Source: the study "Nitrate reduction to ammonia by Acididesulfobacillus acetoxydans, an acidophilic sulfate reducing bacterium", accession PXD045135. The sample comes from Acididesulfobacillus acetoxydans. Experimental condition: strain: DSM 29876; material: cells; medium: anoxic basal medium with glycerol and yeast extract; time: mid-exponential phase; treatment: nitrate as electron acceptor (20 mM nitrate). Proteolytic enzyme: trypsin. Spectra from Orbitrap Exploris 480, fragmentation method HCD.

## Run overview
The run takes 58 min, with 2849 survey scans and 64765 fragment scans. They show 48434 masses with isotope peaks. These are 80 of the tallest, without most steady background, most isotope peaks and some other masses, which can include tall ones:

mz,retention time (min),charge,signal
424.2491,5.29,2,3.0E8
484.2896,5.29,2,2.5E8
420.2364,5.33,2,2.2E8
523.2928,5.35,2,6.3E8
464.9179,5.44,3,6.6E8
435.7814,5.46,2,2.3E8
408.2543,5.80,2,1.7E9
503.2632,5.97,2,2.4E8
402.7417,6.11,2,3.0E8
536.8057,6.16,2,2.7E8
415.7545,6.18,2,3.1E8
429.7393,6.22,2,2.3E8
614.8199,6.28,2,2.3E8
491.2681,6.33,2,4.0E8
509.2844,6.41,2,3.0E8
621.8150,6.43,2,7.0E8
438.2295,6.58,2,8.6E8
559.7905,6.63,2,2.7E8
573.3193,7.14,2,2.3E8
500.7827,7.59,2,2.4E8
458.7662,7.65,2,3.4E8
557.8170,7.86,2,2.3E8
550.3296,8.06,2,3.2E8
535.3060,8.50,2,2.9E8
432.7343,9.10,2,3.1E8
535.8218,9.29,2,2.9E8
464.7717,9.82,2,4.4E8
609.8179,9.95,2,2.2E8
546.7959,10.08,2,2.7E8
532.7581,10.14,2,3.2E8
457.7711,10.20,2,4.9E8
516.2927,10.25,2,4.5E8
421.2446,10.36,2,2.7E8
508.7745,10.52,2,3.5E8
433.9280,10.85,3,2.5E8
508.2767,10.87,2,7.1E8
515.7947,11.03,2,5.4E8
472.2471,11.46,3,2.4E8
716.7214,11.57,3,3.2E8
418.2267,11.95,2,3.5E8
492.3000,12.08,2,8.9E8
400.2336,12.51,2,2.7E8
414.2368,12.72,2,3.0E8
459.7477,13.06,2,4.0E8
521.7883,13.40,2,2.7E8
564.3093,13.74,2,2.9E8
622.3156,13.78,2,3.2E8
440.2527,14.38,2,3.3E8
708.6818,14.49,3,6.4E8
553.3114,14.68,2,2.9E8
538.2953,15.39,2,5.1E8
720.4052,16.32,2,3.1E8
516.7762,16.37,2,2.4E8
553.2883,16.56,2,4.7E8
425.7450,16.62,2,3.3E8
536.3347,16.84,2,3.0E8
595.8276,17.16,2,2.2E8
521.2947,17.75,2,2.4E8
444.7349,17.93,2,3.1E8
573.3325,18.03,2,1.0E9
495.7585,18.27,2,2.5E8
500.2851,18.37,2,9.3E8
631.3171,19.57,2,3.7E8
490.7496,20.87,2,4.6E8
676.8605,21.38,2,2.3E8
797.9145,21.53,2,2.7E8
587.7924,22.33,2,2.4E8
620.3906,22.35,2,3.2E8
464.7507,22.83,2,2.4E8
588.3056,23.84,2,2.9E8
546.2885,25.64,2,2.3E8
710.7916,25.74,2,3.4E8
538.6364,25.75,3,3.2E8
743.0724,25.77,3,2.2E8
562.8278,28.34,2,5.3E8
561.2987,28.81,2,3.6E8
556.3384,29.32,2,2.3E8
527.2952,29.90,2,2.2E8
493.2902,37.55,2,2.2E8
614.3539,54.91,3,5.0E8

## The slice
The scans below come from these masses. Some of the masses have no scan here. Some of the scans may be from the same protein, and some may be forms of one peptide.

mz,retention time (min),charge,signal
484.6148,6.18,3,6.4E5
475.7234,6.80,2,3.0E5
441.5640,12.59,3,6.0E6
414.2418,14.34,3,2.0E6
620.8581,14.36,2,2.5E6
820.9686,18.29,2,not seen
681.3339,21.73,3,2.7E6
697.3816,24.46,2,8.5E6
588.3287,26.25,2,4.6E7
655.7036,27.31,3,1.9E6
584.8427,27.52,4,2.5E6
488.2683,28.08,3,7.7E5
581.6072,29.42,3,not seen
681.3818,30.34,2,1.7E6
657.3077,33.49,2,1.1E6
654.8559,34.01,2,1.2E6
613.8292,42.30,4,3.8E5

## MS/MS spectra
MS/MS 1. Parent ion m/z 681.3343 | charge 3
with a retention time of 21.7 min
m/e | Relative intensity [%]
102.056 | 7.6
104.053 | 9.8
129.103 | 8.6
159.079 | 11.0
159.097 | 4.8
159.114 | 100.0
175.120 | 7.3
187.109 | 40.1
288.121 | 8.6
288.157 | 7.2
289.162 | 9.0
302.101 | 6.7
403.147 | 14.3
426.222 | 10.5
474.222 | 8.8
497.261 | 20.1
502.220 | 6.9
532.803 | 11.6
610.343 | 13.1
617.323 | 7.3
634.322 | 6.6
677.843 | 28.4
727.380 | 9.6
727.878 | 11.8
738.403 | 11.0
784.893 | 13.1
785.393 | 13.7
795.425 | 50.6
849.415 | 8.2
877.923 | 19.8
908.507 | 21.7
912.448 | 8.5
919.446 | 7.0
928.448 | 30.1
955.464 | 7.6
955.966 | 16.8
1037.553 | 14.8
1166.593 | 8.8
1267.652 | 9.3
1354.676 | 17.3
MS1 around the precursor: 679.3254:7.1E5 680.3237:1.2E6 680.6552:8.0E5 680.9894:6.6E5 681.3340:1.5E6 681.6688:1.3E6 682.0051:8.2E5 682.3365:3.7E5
Candidates, best first:
* SVTGEDVSTEELGGALAHNR, 99%
Assignments:
102.06,imm E
159.08,internal TG
159.11,a2
175.12,y1
187.11,b2
288.12,internal TGE
288.16,b3
289.16,y2
302.10,internal GED
403.15,internal TGED
426.22,y3
474.22,b5
497.26,y4
610.34,y5
634.32,y12++
677.84,y13++
727.38,y14++
727.88,y14++ M+1
738.40,y7
784.89,y15++
785.39,y15++ M+1
795.43,y8
849.42,y16++
877.92,y17++
908.51,y9
919.45,y18-H2O++
928.45,y18++
1037.55,y10
1166.59,y11
1267.65,y12
1354.68,y13

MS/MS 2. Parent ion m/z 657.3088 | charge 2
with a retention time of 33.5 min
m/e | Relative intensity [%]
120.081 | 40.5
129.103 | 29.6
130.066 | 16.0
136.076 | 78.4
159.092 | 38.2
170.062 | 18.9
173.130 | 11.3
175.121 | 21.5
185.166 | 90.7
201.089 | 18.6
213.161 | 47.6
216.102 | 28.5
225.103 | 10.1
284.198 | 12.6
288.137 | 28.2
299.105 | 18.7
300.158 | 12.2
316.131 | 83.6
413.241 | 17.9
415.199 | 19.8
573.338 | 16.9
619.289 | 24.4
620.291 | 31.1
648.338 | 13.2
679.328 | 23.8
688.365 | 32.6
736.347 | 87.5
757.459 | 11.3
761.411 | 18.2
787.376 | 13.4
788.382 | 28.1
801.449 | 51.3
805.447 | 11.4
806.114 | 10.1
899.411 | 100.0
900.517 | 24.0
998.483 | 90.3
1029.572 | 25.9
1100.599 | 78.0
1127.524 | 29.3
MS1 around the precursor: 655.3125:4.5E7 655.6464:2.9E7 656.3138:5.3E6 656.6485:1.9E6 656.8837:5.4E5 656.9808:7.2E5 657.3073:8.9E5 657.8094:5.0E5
Candidates, best first:
* WEVYGPEMFR, 99%
Assignments:
120.08,imm F
136.08,imm Y
159.09,imm W
175.12,y1
288.14,a2
316.13,b2
415.20,b3
679.33,y5
736.35,y6
899.41,y7
998.48,y8
1127.52,y9
Probable second peptide in the scan: LVAEVIDELGVR (2+), giving b2 213.16, b3 284.20, b4 413.24, y5 573.34, y6 688.37, y7 801.45, y8 900.52, y10 1100.60

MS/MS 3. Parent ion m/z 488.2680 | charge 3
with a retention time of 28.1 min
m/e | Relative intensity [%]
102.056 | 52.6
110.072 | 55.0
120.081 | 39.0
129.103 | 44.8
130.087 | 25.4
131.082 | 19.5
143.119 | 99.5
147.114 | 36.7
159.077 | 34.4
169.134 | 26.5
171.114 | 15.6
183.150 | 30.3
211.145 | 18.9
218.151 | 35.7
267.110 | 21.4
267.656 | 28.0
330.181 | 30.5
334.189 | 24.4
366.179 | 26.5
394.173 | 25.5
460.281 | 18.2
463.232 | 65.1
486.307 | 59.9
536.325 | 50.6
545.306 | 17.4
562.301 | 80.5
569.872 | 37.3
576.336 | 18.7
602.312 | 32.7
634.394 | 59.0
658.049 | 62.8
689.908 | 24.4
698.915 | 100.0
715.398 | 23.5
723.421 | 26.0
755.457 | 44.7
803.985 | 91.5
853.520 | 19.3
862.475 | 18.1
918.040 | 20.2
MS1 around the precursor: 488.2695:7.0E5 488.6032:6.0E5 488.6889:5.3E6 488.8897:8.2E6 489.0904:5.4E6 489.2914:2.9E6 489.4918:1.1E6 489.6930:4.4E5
Candidates, best first:
* MRVSQLFDPTLR, 90%
Assignments:
120.08,imm F
486.31,y4
602.31,b5
715.40,b6
862.48,b7

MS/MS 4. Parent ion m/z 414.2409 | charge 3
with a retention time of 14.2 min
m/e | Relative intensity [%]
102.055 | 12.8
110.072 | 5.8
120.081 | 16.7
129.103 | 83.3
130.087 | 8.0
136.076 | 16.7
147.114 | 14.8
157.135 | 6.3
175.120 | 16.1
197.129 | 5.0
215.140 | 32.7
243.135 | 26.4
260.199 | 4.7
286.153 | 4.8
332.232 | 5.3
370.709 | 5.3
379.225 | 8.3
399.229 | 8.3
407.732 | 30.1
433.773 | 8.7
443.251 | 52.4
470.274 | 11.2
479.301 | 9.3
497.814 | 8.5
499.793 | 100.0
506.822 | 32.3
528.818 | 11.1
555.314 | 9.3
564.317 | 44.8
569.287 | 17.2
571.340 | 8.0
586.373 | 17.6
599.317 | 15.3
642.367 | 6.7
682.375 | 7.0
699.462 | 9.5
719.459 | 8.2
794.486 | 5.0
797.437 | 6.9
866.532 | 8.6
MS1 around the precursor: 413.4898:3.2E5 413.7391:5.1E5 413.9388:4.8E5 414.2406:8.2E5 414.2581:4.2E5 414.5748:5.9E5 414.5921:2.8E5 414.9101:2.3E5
Candidates, best first:
* LELAGPETVRR, 99%
Assignments:
102.06,imm E
175.12,y1
215.14,a2
243.14,b2
370.71,y6-NH3++
379.23,y6++
407.73,y7++
443.25,y8++
499.79,y9++
555.31,y10-H2O++
564.32,y10++
642.37,y5-H2O
797.44,y7-NH3

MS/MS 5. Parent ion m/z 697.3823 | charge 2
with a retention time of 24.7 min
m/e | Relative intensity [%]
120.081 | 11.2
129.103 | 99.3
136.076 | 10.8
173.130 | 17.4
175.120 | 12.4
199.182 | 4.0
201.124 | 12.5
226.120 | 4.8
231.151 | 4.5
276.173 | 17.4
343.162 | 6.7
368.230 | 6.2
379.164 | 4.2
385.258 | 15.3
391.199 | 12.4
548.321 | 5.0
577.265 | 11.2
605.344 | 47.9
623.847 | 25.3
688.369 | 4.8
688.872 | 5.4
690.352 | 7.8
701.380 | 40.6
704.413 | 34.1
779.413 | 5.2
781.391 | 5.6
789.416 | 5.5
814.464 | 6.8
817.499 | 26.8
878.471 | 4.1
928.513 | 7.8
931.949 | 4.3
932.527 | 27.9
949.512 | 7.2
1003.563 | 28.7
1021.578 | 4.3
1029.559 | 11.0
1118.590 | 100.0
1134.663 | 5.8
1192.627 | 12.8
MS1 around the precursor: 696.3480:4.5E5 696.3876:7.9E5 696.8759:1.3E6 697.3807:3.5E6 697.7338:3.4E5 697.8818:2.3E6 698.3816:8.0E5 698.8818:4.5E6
Candidates, best first:
* FKDADLVGYPLR, 99%
Assignments:
120.08,imm F
136.08,imm Y
175.12,y1
276.17,b2
368.23,y3-NH3
385.26,y3
391.20,b3
548.32,y4
577.27,b5
605.34,y5
623.85,y11++
688.37,p-H2O++
688.87,p-NH3++
690.35,b6
704.41,y6
789.42,b7
817.50,y7
932.53,y8
1003.56,y9
1118.59,y10

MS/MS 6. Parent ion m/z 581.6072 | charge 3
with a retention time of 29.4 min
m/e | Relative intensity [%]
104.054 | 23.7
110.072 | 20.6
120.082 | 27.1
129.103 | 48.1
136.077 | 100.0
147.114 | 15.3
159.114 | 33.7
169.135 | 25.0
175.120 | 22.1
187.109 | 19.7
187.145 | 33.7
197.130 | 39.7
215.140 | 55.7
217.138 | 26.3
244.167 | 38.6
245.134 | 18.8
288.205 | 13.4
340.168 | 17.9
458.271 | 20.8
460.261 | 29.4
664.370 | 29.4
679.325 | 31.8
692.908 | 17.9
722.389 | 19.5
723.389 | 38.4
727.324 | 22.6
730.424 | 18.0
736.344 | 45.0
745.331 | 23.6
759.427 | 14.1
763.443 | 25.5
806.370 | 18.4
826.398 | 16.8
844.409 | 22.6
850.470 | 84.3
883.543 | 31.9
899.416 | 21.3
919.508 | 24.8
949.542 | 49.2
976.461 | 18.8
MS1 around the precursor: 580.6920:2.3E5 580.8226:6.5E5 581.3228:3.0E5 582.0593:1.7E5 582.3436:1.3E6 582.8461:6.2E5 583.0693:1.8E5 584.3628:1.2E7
Against scan 2, the neutral mass is about 429.20 Da heavier. Shared peaks include scan 2's y1, y5, y6 and y7. Shifted by that mass: that scan's b2 to 745.33 (b6 here), b3 to 844.41 (b7 here).
Candidates, best first:
* ESGRWEVYGPEMFR, 90%
Assignments:
104.05,imm M
120.08,imm F
136.08,imm Y
175.12,y1
340.17,y5++
679.33,y5
727.32,b6-H2O
736.34,y6
745.33,b6
826.40,b7-H2O
844.41,b7
899.42,y7
Probable second peptide in the scan: LTVSVSSFVPK (2+), giving y1 147.11, b2 215.14, y2 244.17, y6 664.37, y7 763.44, y8 850.47, y9 949.54

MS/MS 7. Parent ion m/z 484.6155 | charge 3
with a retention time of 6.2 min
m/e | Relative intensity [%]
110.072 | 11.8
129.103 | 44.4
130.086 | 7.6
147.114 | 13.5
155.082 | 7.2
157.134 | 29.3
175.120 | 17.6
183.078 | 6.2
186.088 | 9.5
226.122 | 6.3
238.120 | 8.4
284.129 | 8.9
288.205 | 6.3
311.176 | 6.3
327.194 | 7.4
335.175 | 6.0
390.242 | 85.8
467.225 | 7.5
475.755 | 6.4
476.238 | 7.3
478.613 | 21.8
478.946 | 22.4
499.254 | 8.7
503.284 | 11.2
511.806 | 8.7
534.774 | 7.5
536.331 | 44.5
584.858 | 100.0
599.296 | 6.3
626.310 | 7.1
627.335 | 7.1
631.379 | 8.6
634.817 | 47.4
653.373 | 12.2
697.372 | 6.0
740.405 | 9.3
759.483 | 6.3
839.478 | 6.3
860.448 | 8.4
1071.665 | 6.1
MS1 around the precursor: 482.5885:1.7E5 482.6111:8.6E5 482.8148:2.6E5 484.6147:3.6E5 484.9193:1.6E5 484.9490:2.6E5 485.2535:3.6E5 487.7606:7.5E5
Candidates, best first:
* [-18.0106]-EATPGGVVKKGEVAK, 70%
Assignments:
129.10,y1-H2O
130.09,y1-NH3
147.11,y1
155.08,a2
183.08,b2
284.13,b3
311.18,internal PGGV
390.24,y12+++
478.61,p-H2O+++
478.95,p-NH3+++
503.28,y5
536.33,y11++
584.86,y12++
631.38,y6
653.37,b14++
759.48,y7
1071.67,y11

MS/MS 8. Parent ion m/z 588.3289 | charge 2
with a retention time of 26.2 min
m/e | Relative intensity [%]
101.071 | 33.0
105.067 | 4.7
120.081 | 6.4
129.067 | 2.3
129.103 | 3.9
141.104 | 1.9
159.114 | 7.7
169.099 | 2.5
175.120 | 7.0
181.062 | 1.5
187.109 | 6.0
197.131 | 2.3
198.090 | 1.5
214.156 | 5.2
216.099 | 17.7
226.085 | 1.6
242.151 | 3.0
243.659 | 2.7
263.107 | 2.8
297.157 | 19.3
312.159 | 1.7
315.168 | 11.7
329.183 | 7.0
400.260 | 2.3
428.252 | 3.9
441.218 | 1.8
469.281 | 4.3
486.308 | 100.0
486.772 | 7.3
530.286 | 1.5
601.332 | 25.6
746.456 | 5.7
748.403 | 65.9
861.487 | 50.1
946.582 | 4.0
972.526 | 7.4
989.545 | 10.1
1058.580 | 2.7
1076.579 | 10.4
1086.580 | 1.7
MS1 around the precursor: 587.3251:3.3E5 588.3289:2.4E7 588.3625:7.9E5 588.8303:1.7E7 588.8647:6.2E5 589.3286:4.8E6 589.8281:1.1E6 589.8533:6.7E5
Compared with scan 3, the neutral mass is about 287.14 Da lighter. The peaks in common include that scan's y4. Shifted by that mass: that scan's b5 to 315.17 (b3 here), b6 to 428.25 (b4 here).
Candidates, best first:
* VSQLFDPTLR, 99%
Assignments:
101.07,imm Q
120.08,imm F
159.11,a2
169.10,b2-H2O
175.12,y1
187.11,b2
198.09,internal SQ-H2O
214.16,internal QL-CO
216.10,internal SQ
242.15,internal QL
297.16,b3-H2O
315.17,b3
329.18,internal SQL
400.26,a4
428.25,b4
469.28,y4-NH3
486.31,y4
601.33,y5
748.40,y6
861.49,y7
972.53,y8-NH3
989.55,y8
1076.58,y9

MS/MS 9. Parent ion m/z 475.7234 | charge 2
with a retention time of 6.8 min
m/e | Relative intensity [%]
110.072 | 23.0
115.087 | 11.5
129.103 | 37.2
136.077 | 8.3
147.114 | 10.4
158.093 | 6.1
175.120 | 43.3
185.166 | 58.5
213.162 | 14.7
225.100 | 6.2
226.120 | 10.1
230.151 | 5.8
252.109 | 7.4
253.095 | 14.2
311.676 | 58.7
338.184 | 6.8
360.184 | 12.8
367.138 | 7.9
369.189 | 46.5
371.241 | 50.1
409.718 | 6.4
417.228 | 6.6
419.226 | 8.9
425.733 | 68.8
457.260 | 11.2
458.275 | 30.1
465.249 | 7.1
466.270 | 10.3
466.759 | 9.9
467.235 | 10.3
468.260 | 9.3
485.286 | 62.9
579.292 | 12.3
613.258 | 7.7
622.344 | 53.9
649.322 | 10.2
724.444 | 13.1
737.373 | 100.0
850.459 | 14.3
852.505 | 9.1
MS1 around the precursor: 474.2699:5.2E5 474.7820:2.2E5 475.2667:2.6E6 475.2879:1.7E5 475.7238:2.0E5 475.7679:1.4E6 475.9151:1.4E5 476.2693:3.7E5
Candidates, best first:
* [-17.0265]-QRTDEYR, 85%
Assignments:
136.08,imm Y
158.09,y1-NH3
175.12,y1
338.18,y2
369.19,b3
613.26,b5
Probable second peptide in the scan: VLDHNPVR (2+), giving b2 213.16, y3 371.24, y4 485.29, b5 579.29, y5 622.34, y6 737.37, y7 850.46

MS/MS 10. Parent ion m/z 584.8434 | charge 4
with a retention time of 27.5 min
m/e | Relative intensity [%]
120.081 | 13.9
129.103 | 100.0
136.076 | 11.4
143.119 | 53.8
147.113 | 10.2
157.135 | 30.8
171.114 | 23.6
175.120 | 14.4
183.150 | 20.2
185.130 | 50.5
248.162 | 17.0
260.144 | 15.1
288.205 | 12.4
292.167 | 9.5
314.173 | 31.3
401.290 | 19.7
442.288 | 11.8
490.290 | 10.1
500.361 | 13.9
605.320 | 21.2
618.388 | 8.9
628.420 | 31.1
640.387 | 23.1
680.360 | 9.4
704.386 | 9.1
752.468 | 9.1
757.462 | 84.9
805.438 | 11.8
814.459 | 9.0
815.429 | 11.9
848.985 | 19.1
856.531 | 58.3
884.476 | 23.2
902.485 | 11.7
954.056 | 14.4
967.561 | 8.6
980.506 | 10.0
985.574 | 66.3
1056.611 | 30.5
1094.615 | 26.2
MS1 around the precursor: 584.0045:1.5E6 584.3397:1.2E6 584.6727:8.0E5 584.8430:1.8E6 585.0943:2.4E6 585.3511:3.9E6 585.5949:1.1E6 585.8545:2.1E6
Candidates, best first: unidentified
Seems to contain ions of: LAEVEQVLLR (2+), giving y1 175.12, b2 185.13, y2 288.21, b3 314.17, y3 401.29, y6 757.46, y7 856.53, y8 985.57, y9 1056.61

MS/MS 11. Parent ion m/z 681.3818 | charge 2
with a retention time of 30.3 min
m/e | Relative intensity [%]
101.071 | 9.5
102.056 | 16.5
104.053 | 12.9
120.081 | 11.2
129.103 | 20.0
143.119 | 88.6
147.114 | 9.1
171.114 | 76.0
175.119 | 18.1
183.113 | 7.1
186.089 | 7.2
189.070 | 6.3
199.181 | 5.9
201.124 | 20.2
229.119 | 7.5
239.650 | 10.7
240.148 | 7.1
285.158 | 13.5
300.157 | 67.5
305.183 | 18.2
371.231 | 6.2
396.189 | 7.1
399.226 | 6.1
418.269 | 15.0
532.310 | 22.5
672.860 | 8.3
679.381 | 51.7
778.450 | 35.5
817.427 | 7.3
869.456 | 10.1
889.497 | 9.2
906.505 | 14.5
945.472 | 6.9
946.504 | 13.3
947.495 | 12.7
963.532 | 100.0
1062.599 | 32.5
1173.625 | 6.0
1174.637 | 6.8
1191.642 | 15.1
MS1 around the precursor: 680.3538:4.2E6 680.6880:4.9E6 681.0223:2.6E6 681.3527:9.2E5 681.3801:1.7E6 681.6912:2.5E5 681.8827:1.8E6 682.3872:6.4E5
Candidates, best first:
* GIEVGQVFNLGTK, 99%
Assignments:
101.07,imm Q
102.06,imm E
120.08,imm F
129.10,y1-H2O
143.12,a2
147.11,y1
171.11,b2
186.09,internal GQ
201.12,internal EV-CO
229.12,internal EV
285.16,internal VGQ
300.16,b3
305.18,y3
371.23,a4
399.23,b4
418.27,y4
532.31,y5
672.86,p-NH3++
679.38,y6
778.45,y7
906.51,y8
946.50,y9-NH3
963.53,y9
1062.60,y10
1173.63,y11-H2O
1174.64,y11-H2O M+1
1191.64,y11

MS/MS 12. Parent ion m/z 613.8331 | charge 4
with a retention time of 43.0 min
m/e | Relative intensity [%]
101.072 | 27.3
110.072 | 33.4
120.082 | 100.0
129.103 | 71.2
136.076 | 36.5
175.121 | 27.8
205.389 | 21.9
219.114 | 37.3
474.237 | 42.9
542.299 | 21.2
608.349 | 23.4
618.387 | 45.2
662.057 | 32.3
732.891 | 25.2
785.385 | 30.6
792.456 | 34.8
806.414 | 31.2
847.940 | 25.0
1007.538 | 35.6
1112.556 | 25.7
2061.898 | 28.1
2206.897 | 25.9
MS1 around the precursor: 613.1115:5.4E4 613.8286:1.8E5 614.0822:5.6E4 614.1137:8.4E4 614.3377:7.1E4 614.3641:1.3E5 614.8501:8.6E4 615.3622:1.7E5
Candidates, best first: none found

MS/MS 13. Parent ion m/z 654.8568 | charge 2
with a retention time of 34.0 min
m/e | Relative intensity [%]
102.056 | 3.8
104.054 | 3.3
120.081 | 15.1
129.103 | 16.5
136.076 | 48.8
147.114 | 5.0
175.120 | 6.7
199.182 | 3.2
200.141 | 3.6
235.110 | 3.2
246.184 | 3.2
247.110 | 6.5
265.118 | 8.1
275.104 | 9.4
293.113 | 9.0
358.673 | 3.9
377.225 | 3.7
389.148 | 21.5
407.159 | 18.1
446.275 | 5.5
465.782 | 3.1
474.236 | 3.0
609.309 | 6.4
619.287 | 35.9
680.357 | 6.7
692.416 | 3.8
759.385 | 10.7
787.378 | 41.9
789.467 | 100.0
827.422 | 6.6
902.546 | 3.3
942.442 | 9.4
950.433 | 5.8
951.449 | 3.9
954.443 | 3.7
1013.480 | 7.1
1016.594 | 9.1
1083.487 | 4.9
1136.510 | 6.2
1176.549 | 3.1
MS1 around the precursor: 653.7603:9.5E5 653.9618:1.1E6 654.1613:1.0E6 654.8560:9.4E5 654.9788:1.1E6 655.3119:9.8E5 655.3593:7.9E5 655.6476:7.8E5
Candidates, best first:
* EYNIPFVLTGR, 99%
Assignments:
102.06,a1
120.08,imm F
136.08,imm Y
175.12,y1
265.12,a2
275.10,b2-H2O
293.11,b2
389.15,b3-H2O
407.16,b3
446.28,y4
692.42,y6
789.47,y7
902.55,y8
1016.59,y9
Probable second peptide in the scan: RFEADPAYADFATMMVK (3+), giving y1 147.11, y2 246.18, y3 377.23, y5 609.31, b5 619.29, b7 787.38, y7 827.42, y8 942.44, y9 1013.48, b10 1136.51, y10 1176.55

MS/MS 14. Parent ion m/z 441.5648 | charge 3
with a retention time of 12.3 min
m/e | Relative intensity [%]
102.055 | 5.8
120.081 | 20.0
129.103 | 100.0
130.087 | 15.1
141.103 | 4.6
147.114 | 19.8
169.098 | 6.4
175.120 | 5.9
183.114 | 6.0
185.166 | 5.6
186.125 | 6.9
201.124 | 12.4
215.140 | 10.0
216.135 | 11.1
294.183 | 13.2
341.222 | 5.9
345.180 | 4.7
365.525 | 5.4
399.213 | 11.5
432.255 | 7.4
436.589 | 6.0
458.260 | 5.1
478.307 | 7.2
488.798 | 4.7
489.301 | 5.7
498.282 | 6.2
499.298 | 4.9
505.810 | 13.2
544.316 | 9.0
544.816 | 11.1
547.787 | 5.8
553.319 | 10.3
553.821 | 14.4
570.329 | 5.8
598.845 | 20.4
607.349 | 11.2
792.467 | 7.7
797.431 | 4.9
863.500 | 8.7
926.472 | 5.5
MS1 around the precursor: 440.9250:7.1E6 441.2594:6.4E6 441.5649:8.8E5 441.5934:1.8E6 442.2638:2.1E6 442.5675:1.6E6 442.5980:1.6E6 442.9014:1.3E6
Candidates, best first:
* EVPAEAEVVSHR, 90%
Assignments:
102.06,a1
175.12,y1
201.12,a2
365.53,y10+++
399.21,y3
498.28,y4
547.79,y10++
797.43,y7
926.47,y8
Probable second peptide in the scan: SKELAGKEALFK (3+), giving y1 147.11, b2 216.14, y2 294.18, b3 345.18, y4 478.31, y5 607.35, y7 792.47, y8 863.50

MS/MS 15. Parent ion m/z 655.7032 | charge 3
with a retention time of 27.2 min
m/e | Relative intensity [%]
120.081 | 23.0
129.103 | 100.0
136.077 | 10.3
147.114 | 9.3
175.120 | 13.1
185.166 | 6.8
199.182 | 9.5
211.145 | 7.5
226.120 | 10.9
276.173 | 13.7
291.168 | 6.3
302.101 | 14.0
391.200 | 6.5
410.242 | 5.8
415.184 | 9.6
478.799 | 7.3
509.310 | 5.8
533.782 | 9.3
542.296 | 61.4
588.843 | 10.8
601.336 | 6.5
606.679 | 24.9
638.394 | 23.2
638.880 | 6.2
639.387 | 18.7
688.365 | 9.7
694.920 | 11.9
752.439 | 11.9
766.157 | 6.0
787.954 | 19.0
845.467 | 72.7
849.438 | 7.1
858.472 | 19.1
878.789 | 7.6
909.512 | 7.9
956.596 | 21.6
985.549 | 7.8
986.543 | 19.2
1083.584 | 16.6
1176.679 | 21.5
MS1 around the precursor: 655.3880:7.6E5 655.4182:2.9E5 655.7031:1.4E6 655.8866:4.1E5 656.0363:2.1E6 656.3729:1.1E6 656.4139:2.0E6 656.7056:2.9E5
Relative to scan 5, the neutral mass is about 571.34 Da heavier. The peaks in common include scan 5's b2 and b3. Shifted by that mass, divided by the ion's charge: scan 5's y3 to 956.60 (y9 here), y5 to 1176.68 (y11 here), y11++ to 909.51 (y17++ here).
Candidates, best first:
* FKDADLVGYPLRVTVGSK, 99%
Assignments:
120.08,imm F
129.10,y1-H2O
136.08,imm Y
147.11,y1
276.17,b2
291.17,y3
302.10,internal DAD
391.20,b3
415.18,internal DADL
478.80,y9++
588.84,y11++
606.68,y17+++
694.92,y13++
752.44,y14++
787.95,y15++
845.47,y16++
909.51,y17++
956.60,y9
1176.68,y11

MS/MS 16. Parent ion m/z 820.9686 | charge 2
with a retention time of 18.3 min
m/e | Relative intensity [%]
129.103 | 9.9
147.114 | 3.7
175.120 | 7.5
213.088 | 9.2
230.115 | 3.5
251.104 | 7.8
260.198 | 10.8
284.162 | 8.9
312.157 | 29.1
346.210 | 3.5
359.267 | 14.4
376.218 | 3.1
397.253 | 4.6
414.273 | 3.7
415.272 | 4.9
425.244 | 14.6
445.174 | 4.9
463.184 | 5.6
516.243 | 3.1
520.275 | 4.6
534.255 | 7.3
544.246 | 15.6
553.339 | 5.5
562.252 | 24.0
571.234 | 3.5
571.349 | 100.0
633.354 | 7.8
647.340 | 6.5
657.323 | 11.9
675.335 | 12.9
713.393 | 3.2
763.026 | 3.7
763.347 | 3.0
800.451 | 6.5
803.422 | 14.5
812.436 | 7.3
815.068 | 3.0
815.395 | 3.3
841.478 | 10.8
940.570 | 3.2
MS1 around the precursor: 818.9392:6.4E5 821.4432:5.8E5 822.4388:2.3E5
Candidates, best first:
* KTGATELVPVAEVAQK, 60%
Assignments:
129.10,y1-H2O
147.11,y1
346.21,y3
633.35,y12-H2O++
800.45,b8
812.44,p-NH3++
841.48,y8

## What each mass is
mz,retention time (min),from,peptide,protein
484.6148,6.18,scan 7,[-18.0106]-EATPGGVVKKGEVAK (uncertain),"rplN, if the peptide is right"
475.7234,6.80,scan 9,[-17.0265]-QRTDEYR,Acetyl-CoA carboxylase (A0A8S0WZ59)
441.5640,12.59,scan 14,EVPAEAEVVSHR,proS
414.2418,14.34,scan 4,LELAGPETVRR,proS
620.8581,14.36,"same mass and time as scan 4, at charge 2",LELAGPETVRR,proS
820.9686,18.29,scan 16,KTGATELVPVAEVAQK (uncertain),"proS, if the peptide is right"
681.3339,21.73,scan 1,SVTGEDVSTEELGGALAHNR,Acetyl-CoA carboxylase (A0A8S0WZ59)
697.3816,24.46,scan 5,FKDADLVGYPLR,proS
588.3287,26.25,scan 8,VSQLFDPTLR,proS
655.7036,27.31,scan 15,FKDADLVGYPLRVTVGSK,proS
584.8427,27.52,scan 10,not assigned,-
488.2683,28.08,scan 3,MRVSQLFDPTLR,proS
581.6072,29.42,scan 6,ESGRWEVYGPEMFR,proS
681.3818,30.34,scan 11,GIEVGQVFNLGTK,proS
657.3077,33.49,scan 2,WEVYGPEMFR,proS
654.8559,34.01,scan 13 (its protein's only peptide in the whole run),EYNIPFVLTGR,HTH-type transcriptional repressor PurR (A0A8S0WXG1) (rests on one peptide)
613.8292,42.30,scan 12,not assigned,-

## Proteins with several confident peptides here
- Scans 1 and 9: 2 peptides of Acetyl-CoA carboxylase (DEACI_2480, A0A8S0WZ59). These scans cover residues 202-221 and 457-463 of its 515 residues.
- Scans 2, 3, 4, 5, 6, 8, 11, 14 and 15: 9 peptides of Proline--tRNA ligase (proS, A0A8S0WQD2). These scans cover residues 1-24, 82-95, 316-326, 407-419 and 518-535 of its 574 residues. Scan 16 may belong here too.